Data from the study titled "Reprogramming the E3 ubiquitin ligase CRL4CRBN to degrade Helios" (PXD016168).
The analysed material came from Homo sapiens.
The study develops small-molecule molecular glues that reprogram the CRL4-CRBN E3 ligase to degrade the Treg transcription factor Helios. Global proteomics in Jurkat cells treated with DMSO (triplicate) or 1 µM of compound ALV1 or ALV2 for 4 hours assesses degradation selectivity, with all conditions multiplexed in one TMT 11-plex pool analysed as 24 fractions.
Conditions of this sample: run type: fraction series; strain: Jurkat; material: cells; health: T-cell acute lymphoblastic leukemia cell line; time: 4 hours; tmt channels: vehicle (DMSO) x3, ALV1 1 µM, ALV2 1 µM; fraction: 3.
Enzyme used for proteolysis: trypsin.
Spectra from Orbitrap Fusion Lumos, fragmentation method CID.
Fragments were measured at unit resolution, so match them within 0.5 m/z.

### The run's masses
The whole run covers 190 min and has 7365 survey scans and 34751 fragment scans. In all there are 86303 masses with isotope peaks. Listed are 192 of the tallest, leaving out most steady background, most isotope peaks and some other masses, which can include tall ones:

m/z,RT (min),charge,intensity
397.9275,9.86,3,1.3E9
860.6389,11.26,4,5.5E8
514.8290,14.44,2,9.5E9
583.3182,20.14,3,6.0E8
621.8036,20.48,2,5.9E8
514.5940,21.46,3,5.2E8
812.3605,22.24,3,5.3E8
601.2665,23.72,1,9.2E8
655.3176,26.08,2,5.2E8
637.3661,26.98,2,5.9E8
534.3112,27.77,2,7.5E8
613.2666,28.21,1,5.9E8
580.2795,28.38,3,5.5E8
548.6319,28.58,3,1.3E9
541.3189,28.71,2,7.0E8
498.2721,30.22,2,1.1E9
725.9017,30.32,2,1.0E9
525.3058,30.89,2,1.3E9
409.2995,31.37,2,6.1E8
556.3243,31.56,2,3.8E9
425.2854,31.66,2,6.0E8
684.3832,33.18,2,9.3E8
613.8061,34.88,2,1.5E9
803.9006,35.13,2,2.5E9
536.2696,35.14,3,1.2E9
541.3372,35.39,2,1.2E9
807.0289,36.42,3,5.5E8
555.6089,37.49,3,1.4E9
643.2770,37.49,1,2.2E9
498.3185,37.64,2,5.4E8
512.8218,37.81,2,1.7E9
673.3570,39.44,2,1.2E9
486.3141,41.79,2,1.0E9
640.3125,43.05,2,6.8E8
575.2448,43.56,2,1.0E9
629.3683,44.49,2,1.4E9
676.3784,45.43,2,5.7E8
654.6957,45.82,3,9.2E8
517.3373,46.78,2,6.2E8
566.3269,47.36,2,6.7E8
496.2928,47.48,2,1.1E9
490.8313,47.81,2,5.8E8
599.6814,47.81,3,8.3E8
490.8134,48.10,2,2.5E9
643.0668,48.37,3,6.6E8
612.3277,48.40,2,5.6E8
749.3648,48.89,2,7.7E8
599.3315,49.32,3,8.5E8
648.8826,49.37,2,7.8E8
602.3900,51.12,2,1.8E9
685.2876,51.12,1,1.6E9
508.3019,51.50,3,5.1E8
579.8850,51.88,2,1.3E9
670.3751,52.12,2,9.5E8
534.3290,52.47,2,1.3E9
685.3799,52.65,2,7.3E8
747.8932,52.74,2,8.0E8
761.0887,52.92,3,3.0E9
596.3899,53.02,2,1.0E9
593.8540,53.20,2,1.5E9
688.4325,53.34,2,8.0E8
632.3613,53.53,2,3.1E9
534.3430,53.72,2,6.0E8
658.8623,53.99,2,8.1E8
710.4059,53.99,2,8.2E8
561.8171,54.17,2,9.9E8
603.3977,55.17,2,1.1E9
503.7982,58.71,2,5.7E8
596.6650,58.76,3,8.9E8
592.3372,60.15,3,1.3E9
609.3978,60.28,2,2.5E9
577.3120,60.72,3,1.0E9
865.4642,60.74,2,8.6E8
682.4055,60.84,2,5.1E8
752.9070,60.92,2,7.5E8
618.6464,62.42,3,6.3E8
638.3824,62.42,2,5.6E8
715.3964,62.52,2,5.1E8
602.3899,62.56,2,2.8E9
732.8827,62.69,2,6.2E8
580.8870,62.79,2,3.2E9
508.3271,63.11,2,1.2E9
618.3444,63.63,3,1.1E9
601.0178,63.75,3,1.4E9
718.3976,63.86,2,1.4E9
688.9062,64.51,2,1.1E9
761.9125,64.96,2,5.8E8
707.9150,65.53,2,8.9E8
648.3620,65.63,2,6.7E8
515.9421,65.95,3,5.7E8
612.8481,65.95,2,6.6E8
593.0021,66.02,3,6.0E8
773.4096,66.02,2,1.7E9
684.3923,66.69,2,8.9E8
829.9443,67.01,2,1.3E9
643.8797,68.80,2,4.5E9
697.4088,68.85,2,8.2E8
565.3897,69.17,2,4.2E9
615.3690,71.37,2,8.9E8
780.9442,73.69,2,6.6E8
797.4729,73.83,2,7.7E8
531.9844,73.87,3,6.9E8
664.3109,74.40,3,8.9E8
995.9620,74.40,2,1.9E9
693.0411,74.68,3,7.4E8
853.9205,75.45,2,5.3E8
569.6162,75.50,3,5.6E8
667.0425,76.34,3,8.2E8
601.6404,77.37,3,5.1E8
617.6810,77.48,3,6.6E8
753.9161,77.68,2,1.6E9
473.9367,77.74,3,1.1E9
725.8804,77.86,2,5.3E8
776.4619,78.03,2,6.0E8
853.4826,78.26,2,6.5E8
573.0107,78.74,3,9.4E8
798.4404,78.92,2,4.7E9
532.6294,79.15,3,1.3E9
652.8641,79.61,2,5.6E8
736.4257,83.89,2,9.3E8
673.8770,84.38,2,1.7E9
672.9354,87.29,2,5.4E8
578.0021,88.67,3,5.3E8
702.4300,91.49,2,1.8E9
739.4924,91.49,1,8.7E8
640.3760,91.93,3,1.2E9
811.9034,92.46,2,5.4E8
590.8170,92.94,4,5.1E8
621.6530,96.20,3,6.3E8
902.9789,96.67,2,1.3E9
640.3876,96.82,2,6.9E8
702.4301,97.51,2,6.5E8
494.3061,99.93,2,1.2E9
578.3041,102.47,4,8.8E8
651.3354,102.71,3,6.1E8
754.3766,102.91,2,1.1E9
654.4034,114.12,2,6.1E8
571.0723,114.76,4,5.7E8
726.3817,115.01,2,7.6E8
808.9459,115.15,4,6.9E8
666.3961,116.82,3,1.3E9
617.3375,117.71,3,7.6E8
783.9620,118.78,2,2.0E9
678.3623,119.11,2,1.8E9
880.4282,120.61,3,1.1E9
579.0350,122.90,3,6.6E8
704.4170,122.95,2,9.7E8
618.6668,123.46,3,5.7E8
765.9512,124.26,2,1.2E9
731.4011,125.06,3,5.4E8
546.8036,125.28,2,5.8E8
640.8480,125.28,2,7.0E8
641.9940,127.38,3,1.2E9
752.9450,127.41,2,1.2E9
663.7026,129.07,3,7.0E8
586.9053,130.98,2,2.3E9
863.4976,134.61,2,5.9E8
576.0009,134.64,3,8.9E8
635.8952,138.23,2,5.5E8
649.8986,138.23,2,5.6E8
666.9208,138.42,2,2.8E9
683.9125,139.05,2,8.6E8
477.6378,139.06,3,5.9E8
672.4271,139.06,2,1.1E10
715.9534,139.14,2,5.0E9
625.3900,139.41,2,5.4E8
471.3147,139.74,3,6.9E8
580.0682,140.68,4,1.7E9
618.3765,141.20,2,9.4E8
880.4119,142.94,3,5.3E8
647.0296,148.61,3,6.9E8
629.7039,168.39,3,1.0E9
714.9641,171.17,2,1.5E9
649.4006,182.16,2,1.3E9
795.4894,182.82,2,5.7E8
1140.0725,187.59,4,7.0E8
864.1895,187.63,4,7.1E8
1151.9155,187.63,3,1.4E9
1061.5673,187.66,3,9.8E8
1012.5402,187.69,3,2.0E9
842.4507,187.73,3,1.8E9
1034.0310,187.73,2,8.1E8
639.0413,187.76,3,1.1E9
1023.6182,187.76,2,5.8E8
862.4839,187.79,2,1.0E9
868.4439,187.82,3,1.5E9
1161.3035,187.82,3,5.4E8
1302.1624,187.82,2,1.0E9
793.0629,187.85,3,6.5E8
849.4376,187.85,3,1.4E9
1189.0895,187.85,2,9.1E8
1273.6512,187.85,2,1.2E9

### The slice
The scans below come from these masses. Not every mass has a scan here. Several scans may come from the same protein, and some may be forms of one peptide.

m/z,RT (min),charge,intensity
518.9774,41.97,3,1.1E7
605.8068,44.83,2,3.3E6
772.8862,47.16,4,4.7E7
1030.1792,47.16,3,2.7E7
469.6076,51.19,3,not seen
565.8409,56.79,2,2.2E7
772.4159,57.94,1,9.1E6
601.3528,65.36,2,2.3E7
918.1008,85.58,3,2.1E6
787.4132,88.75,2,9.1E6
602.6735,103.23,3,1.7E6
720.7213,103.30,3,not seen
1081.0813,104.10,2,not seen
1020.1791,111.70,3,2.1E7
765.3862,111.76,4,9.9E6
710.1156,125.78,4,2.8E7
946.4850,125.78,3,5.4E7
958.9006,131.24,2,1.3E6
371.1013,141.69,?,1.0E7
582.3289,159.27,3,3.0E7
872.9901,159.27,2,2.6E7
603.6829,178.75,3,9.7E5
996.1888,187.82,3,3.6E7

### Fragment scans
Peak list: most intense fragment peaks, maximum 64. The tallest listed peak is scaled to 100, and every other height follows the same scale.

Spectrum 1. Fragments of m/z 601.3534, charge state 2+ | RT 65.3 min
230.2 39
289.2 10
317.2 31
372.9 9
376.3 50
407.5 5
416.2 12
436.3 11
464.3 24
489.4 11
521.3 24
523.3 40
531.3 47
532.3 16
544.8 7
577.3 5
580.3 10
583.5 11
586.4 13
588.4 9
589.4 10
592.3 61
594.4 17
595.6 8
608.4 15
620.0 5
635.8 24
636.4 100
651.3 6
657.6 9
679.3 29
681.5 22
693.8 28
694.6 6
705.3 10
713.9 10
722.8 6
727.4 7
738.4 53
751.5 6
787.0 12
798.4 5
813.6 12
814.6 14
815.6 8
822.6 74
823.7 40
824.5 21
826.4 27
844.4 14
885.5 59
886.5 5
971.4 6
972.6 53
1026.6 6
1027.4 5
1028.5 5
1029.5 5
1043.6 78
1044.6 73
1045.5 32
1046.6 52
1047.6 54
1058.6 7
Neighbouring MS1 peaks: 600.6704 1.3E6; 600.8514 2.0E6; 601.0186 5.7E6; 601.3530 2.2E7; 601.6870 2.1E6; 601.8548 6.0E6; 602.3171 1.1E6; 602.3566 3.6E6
Peak labels: 376.3 y1, 523.3 y2, 594.4 y3, 681.5 y4, 738.4 y5, 885.5 y6, 317.2 b1, 464.3 b2, 521.3 b3, 608.4 b4, 679.3 b5, 826.4 b6, 577.3 y3-NH3, 289.2 a1, 436.3 a2, 580.3 a4, 651.3 a5, 798.4 a6, 592.3 precursor-H2O++, 595.6 y3 M+1, 886.5 y6 M+1
Peptide call: (tmt)-SFGSAFK(tmt) (99%)
From: A-kinase anchor protein 11 (AKAP11, Q9UKA4)

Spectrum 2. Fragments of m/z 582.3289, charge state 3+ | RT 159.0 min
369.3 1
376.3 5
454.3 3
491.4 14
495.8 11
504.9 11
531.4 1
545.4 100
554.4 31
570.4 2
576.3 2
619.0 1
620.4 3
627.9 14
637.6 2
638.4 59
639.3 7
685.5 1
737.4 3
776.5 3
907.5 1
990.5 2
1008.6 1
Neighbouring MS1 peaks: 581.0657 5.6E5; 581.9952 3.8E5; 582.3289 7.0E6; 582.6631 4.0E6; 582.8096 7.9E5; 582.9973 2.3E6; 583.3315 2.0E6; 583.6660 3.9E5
Peak labels: 376.3 y1, 491.4 y2, 638.4 y3, 737.4 y4, 776.5 b5, 907.5 b6, 454.3 b6++, 1008.6 b7, 504.9 b7++, 554.4 b8++, 627.9 b9++, 620.4 y3-H2O, 495.8 b7-H2O++, 545.4 b8-H2O++, 639.3 y3 M+1
Peptide call: (tmt)-TFVAQMTVFDK(tmt) (99%)
From: Polycomb protein SUZ12 (SUZ12, Q15022)

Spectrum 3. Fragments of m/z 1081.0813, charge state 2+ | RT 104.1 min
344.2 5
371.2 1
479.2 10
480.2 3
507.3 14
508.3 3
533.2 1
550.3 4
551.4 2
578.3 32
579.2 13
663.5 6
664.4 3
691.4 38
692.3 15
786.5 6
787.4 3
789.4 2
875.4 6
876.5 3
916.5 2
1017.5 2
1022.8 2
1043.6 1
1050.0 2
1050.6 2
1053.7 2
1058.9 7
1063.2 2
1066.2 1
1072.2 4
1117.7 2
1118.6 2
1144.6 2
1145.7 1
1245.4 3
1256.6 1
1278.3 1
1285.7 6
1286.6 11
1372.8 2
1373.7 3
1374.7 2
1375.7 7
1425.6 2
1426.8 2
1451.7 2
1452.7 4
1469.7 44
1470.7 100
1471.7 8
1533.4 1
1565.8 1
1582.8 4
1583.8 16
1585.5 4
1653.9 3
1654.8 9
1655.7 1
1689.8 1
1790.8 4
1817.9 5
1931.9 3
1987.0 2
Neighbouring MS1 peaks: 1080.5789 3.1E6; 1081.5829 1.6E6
Peak labels: 371.2 y3, 786.5 y8, 1285.7 y13, 1372.8 y14, 1469.7 y15, 1582.8 y16, 1653.9 y17, 344.2 b1, 507.3 b2, 578.3 b3, 691.4 b4, 875.4 b6, 1144.6 b9, 1374.7 b11, 1452.7 y15-NH3, 1565.8 y16-NH3, 1470.7 b13-H2O, 479.2 a2, 550.3 a3, 663.5 a4, 508.3 b2 M+1, 579.2 b3 M+1, 692.3 b4 M+1, 787.4 y8 M+1, 876.5 b6 M+1, 1145.7 b9 M+1
Peptide call: (tmt)-NYALPSPATTEGGSLTPVR isolated at M+1 (99%)
From: Regulatory-associated protein of mTOR (RPTOR, Q8N122)

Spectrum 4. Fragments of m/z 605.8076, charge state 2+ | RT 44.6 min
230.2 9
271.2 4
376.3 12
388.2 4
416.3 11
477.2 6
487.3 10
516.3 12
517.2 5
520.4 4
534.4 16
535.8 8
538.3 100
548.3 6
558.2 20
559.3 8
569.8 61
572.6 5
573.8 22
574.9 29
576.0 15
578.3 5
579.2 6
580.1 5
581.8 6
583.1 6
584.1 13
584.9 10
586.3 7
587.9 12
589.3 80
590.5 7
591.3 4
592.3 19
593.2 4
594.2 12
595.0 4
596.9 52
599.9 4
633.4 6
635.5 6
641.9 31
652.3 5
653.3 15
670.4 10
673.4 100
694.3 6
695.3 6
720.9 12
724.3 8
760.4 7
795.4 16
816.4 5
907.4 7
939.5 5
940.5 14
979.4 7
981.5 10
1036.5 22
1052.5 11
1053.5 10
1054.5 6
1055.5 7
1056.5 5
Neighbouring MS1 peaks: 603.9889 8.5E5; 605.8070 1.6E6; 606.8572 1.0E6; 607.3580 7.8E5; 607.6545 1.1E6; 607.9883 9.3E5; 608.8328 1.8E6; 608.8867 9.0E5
Peak labels: 538.3 y4, 653.3 y5, 724.3 y6, 795.4 y7, 416.3 b1, 487.3 b2, 558.2 b3, 673.4 b4, 760.4 b5, 907.4 b6, 1036.5 b7, 520.4 y4-H2O, 388.2 a1, 596.9 precursor-H2O++, 559.3 b3 M+1
Peptide call: (tmt)-WAAN(deam)SFER (99%)
From: Leucine carboxyl methyltransferase 1 (LCMT1, Q9UIC8)

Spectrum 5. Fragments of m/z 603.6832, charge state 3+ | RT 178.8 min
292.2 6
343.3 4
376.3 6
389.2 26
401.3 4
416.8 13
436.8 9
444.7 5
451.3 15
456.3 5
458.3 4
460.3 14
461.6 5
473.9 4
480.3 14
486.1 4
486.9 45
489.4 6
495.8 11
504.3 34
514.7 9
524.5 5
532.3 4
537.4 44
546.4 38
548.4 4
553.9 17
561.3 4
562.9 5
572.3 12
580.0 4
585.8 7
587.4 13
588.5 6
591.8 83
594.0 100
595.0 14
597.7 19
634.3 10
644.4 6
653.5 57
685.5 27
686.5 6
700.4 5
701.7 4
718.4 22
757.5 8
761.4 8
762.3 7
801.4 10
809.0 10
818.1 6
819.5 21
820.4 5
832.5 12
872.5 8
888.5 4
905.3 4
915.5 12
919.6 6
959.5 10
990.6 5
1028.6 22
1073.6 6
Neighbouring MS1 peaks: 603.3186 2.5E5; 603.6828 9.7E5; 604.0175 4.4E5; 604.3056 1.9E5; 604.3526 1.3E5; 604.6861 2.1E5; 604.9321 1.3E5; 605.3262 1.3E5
Peak labels: 389.2 y3, 504.3 y4, 718.4 y6, 819.5 y7, 489.4 y9++, 562.9 y10++, 572.3 b3, 685.5 b4, 832.5 b5, 416.8 b5++, 919.6 b6, 460.3 b6++, 990.6 b7, 495.8 b7++, 546.4 b8++, 653.5 b10++, 761.4 b12++, 818.1 b13++, 587.4 y5-H2O, 700.4 y6-H2O, 801.4 y7-H2O, 872.5 y8-H2O, 436.8 y8-H2O++, 959.5 y9-H2O, 480.3 y9-H2O++, 553.9 y10-H2O++, 486.9 b7-H2O++, 1073.6 b8-H2O, 537.4 b8-H2O++, 594.0 b9-H2O++, 644.4 b10-H2O++, 809.0 b13-H2O++, 597.7 precursor-H2O+++, 588.5 y5-H2O M+1, 686.5 b4 M+1, 820.4 y7 M+1
Peptide call: (tmt)-QTLLFSATLTDTLR (99%)
From: Probable ATP-dependent RNA helicase DDX49 (DDX49, Q9Y6V7)

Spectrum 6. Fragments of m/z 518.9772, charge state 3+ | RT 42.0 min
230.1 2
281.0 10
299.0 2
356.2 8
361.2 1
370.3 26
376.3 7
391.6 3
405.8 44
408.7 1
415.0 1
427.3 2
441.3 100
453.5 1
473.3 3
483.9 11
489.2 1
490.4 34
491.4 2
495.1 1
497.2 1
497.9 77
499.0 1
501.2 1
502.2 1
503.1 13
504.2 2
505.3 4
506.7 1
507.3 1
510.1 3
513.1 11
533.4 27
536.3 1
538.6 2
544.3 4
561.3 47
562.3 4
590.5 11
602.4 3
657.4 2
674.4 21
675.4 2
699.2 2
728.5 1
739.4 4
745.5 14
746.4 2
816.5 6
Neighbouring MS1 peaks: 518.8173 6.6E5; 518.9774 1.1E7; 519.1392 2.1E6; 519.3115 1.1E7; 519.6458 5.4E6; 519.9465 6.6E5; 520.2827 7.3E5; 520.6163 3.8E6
Peak labels: 376.3 y1, 490.4 y2, 561.3 y3, 674.4 y4, 745.5 y5, 816.5 y6, 505.3 b3, 602.4 b4, 739.4 b5, 370.3 b5++, 405.8 b6++, 441.3 b7++, 497.9 b8++, 533.4 b9++, 590.5 b10++, 473.3 y2-NH3, 544.3 y3-NH3, 513.1 precursor-H2O+++, 491.4 y2 M+1, 562.3 y3 M+1, 675.4 y4 M+1, 746.4 y5 M+1
Peptide call: (tmt)-FAGPHAALANK(tmt) (99%)
From: Eukaryotic translation initiation factor 2A (EIF2A, Q9BY44)

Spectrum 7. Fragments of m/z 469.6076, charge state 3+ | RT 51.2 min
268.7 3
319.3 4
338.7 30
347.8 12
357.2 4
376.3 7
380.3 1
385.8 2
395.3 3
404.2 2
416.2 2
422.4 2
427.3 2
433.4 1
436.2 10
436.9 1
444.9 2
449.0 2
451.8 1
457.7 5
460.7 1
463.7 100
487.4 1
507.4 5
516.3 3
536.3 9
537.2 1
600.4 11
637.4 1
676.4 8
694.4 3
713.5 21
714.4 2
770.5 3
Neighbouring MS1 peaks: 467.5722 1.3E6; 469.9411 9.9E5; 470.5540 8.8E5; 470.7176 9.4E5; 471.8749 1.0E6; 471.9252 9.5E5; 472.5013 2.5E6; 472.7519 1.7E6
Peak labels: 376.3 y1, 536.3 y2, 268.7 y2++, 319.3 y3++, 694.4 y4, 347.8 y4++, 404.2 y5++, 600.4 b4, 713.5 b5, 357.2 b5++, 770.5 b6, 385.8 b6++, 436.2 b7++, 676.4 y4-H2O, 338.7 y4-H2O++, 395.3 y5-H2O++, 507.4 b8-H2O++, 463.7 precursor-H2O+++, 537.2 y2 M+1, 714.4 b5 M+1
Peptide call: (tmt)-AGELIGTC(cam)K(tmt) (99%)
From: Denticleless protein homolog (DTL, Q9NZJ0)

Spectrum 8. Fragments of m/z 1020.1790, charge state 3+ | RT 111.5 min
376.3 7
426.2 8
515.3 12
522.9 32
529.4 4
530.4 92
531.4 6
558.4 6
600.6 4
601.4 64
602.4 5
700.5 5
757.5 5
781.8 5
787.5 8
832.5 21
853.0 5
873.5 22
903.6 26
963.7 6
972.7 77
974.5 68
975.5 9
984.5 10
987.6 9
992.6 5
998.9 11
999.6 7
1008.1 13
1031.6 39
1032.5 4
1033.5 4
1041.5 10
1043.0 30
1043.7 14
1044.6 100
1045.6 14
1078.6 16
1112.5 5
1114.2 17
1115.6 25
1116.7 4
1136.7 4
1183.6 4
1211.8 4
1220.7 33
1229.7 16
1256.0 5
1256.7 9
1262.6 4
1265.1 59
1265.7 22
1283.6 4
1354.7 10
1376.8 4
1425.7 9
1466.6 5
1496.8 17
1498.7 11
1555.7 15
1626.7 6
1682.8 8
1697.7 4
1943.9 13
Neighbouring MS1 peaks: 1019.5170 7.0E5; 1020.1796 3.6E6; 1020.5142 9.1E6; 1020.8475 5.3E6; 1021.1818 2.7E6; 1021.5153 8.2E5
Peak labels: 376.3 y1, 530.4 y3, 601.4 y4, 700.5 y5, 787.5 y6, 1044.6 y8, 522.9 y8++, 1115.6 y9, 1262.6 y10, 1376.8 y11, 781.8 y13++, 853.0 y15++, 1043.0 y19++, 1078.6 y20++, 1114.2 y21++, 832.5 b6, 903.6 b7, 974.5 b8, 1031.6 b9, 1354.7 b12, 1425.7 b13, 1496.8 b14, 1682.8 b16, 1943.9 b18, 972.7 b18++, 1008.1 b19++, 1136.7 b21++, 1229.7 b23++, 1265.1 b24++, 963.7 b18-H2O++, 998.9 b19-H2O++, 1220.7 b23-H2O++, 1256.0 b24-H2O++, 531.4 y3 M+1, 602.4 y4 M+1, 975.5 b8 M+1, 1032.5 b9 M+1, 1045.6 y8 M+1, 1116.7 y9 M+1
Peptide call: (tmt)-TEDSGLAAGPPEAAGENFAPC(cam)SVAPGK(tmt) (99%)
From: FLYWCH family member 2 (FLYWCH2, Q96CP2)

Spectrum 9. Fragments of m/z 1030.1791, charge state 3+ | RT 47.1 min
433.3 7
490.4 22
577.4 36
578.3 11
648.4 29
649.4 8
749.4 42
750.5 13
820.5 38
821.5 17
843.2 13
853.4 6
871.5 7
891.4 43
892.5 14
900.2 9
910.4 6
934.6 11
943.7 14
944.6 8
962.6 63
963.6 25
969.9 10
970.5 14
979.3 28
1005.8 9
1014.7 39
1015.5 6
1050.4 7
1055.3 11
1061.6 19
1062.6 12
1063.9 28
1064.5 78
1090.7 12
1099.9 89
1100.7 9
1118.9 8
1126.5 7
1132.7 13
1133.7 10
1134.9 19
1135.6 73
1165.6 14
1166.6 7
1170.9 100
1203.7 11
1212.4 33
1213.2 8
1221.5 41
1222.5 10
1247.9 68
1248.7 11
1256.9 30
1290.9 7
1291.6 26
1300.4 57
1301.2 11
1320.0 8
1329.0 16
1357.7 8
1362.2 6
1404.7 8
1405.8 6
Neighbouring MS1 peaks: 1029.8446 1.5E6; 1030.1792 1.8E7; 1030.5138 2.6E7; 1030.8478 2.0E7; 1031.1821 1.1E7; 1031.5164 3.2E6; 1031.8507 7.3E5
Peak labels: 433.3 y2, 490.4 y3, 577.4 y4, 648.4 y5, 749.4 y6, 820.5 y7, 891.4 y8, 1061.6 y10, 1132.7 y11, 1203.7 y12, 1290.9 y13, 1404.7 y15, 1118.9 y26++, 1247.9 y30++, 853.4 b9, 910.4 b10, 1165.6 b13, 843.2 b20++, 871.5 b21++, 900.2 b22++, 943.7 b23++, 1014.7 b25++, 1064.5 b26++, 1099.9 b27++, 1134.9 b28++, 1170.9 b29++, 1221.5 b30++, 1256.9 b31++, 1300.4 b32++, 1329.0 b33++, 969.9 b24-H2O++, 962.6 y9 or y22++, 578.3 y4 M+1, 649.4 y5 M+1, 750.5 y6 M+1, 821.5 y7 M+1, 892.5 y8 M+1, 1062.6 y10 M+1, 1133.7 y11 M+1, 1166.6 b13 M+1, 1405.8 y15 M+1
Peptide call: (tmt)-HGGGGGGGSGPSAGSGGGGFGGSAAVAAATASGGK(tmt) (99%)
From: Polycomb protein SUZ12 (SUZ12, Q15022)

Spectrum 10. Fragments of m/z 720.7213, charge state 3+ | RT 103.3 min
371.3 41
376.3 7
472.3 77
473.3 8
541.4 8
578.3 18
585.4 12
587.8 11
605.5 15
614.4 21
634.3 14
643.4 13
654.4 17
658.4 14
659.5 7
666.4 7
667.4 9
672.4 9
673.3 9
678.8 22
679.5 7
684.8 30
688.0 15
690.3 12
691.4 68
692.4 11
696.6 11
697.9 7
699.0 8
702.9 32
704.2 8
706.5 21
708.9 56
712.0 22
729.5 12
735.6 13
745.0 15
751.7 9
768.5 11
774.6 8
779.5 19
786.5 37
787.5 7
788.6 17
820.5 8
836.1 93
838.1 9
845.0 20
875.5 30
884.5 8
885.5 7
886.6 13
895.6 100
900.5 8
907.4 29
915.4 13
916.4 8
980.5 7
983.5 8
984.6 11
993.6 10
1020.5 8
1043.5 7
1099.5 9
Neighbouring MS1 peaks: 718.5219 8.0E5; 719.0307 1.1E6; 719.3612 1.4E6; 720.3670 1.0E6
Peak labels: 371.3 y3, 472.3 y4, 585.4 y5, 672.4 y6, 729.5 y7, 786.5 y8, 915.4 y9, 643.4 y13++, 735.6 y15++, 578.3 b3, 691.4 b4, 875.5 b6, 1043.5 b8, 688.0 b11++, 745.0 b13++, 845.0 b15++, 895.6 b16++, 993.6 b18++, 654.4 y6-H2O, 768.5 y8-H2O, 614.4 b10-H2O++, 779.5 b14-H2O++, 836.1 b15-H2O++, 886.6 b16-H2O++, 984.6 b18-H2O++, 788.6 b5 or b14++, 473.3 y4 M+1, 692.4 b4 M+1, 787.5 y8 M+1, 916.4 y9 M+1
Peptide call: (tmt)-NYALPSPATTEGGSLTPVR (99%)
From: Regulatory-associated protein of mTOR (RPTOR, Q8N122)

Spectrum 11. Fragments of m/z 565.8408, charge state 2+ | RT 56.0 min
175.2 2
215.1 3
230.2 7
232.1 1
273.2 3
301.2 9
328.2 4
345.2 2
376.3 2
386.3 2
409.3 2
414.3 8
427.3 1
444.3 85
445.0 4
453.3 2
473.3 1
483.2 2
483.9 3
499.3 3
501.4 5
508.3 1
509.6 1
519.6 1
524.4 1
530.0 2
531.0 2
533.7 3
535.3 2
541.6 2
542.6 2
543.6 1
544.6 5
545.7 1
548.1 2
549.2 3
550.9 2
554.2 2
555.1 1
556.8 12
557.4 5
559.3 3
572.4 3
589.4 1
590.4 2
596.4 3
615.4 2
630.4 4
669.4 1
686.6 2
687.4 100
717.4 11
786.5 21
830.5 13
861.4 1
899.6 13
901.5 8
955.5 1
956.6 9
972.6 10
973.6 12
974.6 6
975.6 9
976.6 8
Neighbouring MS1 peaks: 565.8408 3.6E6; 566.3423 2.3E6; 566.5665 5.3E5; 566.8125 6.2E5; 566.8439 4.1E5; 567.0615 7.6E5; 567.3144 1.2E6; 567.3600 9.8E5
Peak labels: 175.2 y1, 232.1 y2, 345.2 y3, 444.3 y4, 559.3 y5, 630.4 y6, 717.4 y7, 830.5 y8, 301.2 b1, 414.3 b2, 501.4 b3, 572.4 b4, 687.4 b5, 786.5 b6, 899.6 b7, 956.6 b8, 215.1 y2-NH3, 328.2 y3-NH3, 273.2 a1, 556.8 precursor-H2O++
Peptide call: (tmt)-ALSADVLGR (99%)
From: T-complex protein 1 subunit eta (CCT7, Q99832)

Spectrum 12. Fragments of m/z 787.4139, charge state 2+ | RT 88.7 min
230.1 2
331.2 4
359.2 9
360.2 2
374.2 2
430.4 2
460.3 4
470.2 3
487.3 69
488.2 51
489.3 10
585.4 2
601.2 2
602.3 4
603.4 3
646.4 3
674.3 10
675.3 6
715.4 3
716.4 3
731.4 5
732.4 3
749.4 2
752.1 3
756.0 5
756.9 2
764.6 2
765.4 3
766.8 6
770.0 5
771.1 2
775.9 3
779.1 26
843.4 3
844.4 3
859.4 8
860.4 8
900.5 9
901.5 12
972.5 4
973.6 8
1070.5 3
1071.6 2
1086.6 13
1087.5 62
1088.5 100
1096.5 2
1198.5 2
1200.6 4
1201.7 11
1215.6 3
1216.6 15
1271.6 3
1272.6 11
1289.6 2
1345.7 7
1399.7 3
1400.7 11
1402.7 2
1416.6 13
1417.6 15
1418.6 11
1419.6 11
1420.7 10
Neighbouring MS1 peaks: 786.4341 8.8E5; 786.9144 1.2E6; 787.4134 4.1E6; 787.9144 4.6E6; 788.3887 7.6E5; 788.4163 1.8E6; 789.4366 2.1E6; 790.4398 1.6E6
Peak labels: 374.2 y3, 487.3 y4, 602.3 y5, 715.4 y6, 843.4 y7, 900.5 y8, 1086.6 y9, 1215.6 y10, 359.2 b1, 674.3 b3, 731.4 b4, 859.4 b5, 972.5 b6, 1087.5 b7, 1200.6 b8, 1271.6 b9, 1399.7 b10, 585.4 y5-NH3, 1198.5 y10-NH3, 1070.5 b7-NH3, 331.2 a1, 460.3 a2, 646.4 a3, 360.2 b1 M+1, 675.3 b3 M+1, 1071.6 b7-NH3 M+1
Peptide call: (tmt)-EEWGQLDLAQR (99%)
From: Zinc finger protein 805 (ZNF805, Q5CZA5) (or a close relative)

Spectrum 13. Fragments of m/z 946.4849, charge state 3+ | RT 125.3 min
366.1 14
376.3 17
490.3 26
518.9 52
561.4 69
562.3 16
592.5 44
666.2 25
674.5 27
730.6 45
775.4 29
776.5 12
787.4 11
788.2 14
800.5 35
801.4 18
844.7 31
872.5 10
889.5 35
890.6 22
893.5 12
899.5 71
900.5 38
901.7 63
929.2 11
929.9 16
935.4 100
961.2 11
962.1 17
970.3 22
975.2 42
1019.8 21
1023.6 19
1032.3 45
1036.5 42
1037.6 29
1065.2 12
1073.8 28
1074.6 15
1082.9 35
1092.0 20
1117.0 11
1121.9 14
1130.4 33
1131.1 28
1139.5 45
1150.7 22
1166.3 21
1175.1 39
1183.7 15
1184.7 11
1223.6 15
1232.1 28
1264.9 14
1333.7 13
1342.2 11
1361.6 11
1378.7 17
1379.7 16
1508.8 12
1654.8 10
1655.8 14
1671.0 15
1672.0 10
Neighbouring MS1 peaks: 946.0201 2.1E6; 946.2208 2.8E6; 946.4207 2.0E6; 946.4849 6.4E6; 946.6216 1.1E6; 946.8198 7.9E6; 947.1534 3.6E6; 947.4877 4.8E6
Peak labels: 376.3 y1, 490.3 y2, 561.4 y3, 674.5 y4, 775.4 y5, 889.5 y6, 1150.7 y8, 1378.7 y10, 1654.8 y12, 970.3 y14++, 1019.8 y15++, 800.5 b5, 899.5 b6, 1183.7 b8, 592.5 b8++, 666.2 b9++, 730.6 b10++, 787.4 b11++, 844.7 b12++, 975.2 b14++, 1032.3 b15++, 1082.9 b16++, 1139.5 b17++, 1232.1 b19++, 872.5 y6-NH3, 961.2 y14-H2O++, 518.9 b7++ or y7++, 901.7 y13++ or b13++, 1036.5 b7 or y7, 562.3 y3 M+1, 776.5 y5 M+1, 801.4 b5 M+1, 890.6 y6 M+1, 900.5 b6 M+1, 1184.7 b8 M+1, 1379.7 y10 M+1
Peptide call: (tmt)-NVNNEVHFFENNNFNTIANK(tmt) (99%)
From: Eukaryotic translation initiation factor 2A (EIF2A, Q9BY44)

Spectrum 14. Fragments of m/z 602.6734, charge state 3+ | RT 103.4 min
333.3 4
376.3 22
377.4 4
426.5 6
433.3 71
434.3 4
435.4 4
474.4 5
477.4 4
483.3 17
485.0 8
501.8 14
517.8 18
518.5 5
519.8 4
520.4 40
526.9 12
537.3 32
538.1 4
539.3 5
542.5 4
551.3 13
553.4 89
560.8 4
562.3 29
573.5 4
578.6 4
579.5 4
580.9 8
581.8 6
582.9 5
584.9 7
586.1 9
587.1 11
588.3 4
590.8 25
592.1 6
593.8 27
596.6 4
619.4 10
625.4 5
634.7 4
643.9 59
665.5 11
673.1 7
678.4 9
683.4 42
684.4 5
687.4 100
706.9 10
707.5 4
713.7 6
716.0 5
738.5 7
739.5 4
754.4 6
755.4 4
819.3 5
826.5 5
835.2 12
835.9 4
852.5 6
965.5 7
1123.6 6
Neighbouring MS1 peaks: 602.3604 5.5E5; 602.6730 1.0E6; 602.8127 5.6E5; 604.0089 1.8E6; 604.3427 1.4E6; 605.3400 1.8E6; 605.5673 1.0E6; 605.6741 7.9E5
Peak labels: 376.3 y1, 433.3 y2, 520.4 y3, 683.4 y4, 754.4 y5, 852.5 b6, 965.5 b7, 483.3 b7++, 526.9 b8++, 1123.6 b9, 562.3 b9++, 643.9 b10++, 687.4 b11++, 716.0 b12++, 665.5 y4-H2O, 517.8 b8-H2O++, 553.4 b9-H2O++, 678.4 b11-H2O++, 706.9 b12-H2O++, 377.4 y1 M+1, 434.3 y2 M+1, 684.4 y4 M+1
Peptide call: (tmt)-SLTTYGLSAYSGK(tmt) (99%)
From: Eukaryotic translation initiation factor 2-alpha kinase 3 (EIF2AK3, Q9NZJ5)

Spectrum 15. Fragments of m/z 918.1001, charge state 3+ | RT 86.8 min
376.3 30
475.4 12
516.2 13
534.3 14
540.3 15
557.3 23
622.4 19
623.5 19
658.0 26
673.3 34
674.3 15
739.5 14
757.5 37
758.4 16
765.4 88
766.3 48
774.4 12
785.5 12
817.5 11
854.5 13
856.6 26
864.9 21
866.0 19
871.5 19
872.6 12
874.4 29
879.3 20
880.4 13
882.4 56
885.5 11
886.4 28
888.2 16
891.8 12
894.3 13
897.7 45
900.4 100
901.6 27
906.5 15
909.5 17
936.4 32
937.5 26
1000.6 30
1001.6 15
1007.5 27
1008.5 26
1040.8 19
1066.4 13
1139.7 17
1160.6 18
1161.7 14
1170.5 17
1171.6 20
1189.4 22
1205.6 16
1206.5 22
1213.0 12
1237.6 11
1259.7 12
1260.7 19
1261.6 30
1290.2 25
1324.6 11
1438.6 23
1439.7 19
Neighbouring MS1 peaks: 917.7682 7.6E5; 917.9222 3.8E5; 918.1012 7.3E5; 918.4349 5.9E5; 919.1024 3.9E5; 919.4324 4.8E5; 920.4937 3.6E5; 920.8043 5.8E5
Peak labels: 540.3 y4, 765.4 y6, 879.3 y7, 936.4 y8, 1007.5 y9, 1170.5 y10, 658.0 y12++, 1205.6 y21++, 557.3 b3, 757.5 b5, 871.5 b6, 1000.6 b7, 1160.6 b8, 1438.6 b10, 739.5 b5-H2O or b11-H2O++, 758.4 b5 M+1, 766.3 y6 M+1, 872.6 b6 M+1, 880.4 y7 M+1, 1001.6 b7 M+1, 1161.7 b8 M+1, 1439.7 b10 M+1
Peptide call: (tmt)-IDVSINEC(cam)YDGSYAGNPQDIHR (99%)
From: Polycomb protein SUZ12 (SUZ12, Q15022)

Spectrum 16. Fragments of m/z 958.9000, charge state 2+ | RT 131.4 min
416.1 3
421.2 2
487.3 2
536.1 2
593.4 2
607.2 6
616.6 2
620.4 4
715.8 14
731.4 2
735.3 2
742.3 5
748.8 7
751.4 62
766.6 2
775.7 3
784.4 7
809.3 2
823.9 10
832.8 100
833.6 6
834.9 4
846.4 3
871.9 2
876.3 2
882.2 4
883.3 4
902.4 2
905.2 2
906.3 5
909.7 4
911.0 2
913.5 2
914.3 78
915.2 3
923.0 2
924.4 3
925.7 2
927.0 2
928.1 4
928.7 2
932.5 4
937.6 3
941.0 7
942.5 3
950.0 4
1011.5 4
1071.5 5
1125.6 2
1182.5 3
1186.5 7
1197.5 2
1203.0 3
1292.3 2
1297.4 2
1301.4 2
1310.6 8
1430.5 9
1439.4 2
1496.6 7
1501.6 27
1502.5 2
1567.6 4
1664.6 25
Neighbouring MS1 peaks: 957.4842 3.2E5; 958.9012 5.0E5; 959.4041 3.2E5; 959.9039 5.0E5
Peak labels: 416.1 y3, 487.3 y4, 846.4 y7, 593.4 b3, 809.3 b5, 924.4 b6, 1071.5 b7, 1186.5 b8, 1301.4 b9, 1430.5 b10, 1501.6 b11, 1664.6 b12, 950.0 precursor-H2O++, 1502.5 b11 M+1
Peptide call: (tmt)-TFDESDFDDEAYYA (99%)
From: Lymphokine-activated killer T-cell-originated protein kinase (PBK, Q96KB5)

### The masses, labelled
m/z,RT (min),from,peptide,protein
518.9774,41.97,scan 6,(tmt)-FAGPHAALANK(tmt),EIF2A
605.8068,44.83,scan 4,(tmt)-WAAN(deam)SFER,LCMT1
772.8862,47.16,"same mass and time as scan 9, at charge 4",(tmt)-HGGGGGGGSGPSAGSGGGGFGGSAAVAAATASGGK(tmt),SUZ12
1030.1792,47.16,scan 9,(tmt)-HGGGGGGGSGPSAGSGGGGFGGSAAVAAATASGGK(tmt),SUZ12
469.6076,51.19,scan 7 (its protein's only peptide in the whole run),(tmt)-AGELIGTC(cam)K(tmt),DTL (rests on one peptide)
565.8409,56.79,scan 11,(tmt)-ALSADVLGR,CCT7
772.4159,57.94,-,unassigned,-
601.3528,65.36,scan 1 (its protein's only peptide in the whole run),(tmt)-SFGSAFK(tmt),AKAP11 (rests on one peptide)
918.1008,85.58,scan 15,(tmt)-IDVSINEC(cam)YDGSYAGNPQDIHR,SUZ12
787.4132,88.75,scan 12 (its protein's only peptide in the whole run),(tmt)-EEWGQLDLAQR,ZNF805 (or a close relative) (rests on one peptide)
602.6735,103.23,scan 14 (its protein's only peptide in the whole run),(tmt)-SLTTYGLSAYSGK(tmt),EIF2AK3 (rests on one peptide)
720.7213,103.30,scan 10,(tmt)-NYALPSPATTEGGSLTPVR,RPTOR
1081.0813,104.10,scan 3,(tmt)-NYALPSPATTEGGSLTPVR isolated at M+1,RPTOR
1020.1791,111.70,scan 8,(tmt)-TEDSGLAAGPPEAAGENFAPC(cam)SVAPGK(tmt),FLYWCH2
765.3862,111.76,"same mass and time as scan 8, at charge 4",(tmt)-TEDSGLAAGPPEAAGENFAPC(cam)SVAPGK(tmt),FLYWCH2
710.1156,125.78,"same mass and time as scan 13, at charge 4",(tmt)-NVNNEVHFFENNNFNTIANK(tmt),EIF2A
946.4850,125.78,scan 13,(tmt)-NVNNEVHFFENNNFNTIANK(tmt),EIF2A
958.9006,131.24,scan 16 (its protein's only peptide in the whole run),(tmt)-TFDESDFDDEAYYA,PBK (rests on one peptide)
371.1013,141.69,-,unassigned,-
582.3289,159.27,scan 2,(tmt)-TFVAQMTVFDK(tmt),SUZ12
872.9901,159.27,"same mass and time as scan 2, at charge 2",(tmt)-TFVAQMTVFDK(tmt),SUZ12
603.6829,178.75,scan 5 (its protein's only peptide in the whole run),(tmt)-QTLLFSATLTDTLR,DDX49 (rests on one peptide)
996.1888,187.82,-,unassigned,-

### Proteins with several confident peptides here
- Scans 2, 9 and 15: 3 peptides of Polycomb protein SUZ12 (SUZ12, Q15022). These scans cover residues 6-40, 294-304 and 487-508 of its 739 residues.
- Scans 6 and 13: 2 peptides of Eukaryotic translation initiation factor 2A (EIF2A, Q9BY44). These scans cover residues 145-164 and 206-216 of its 585 residues.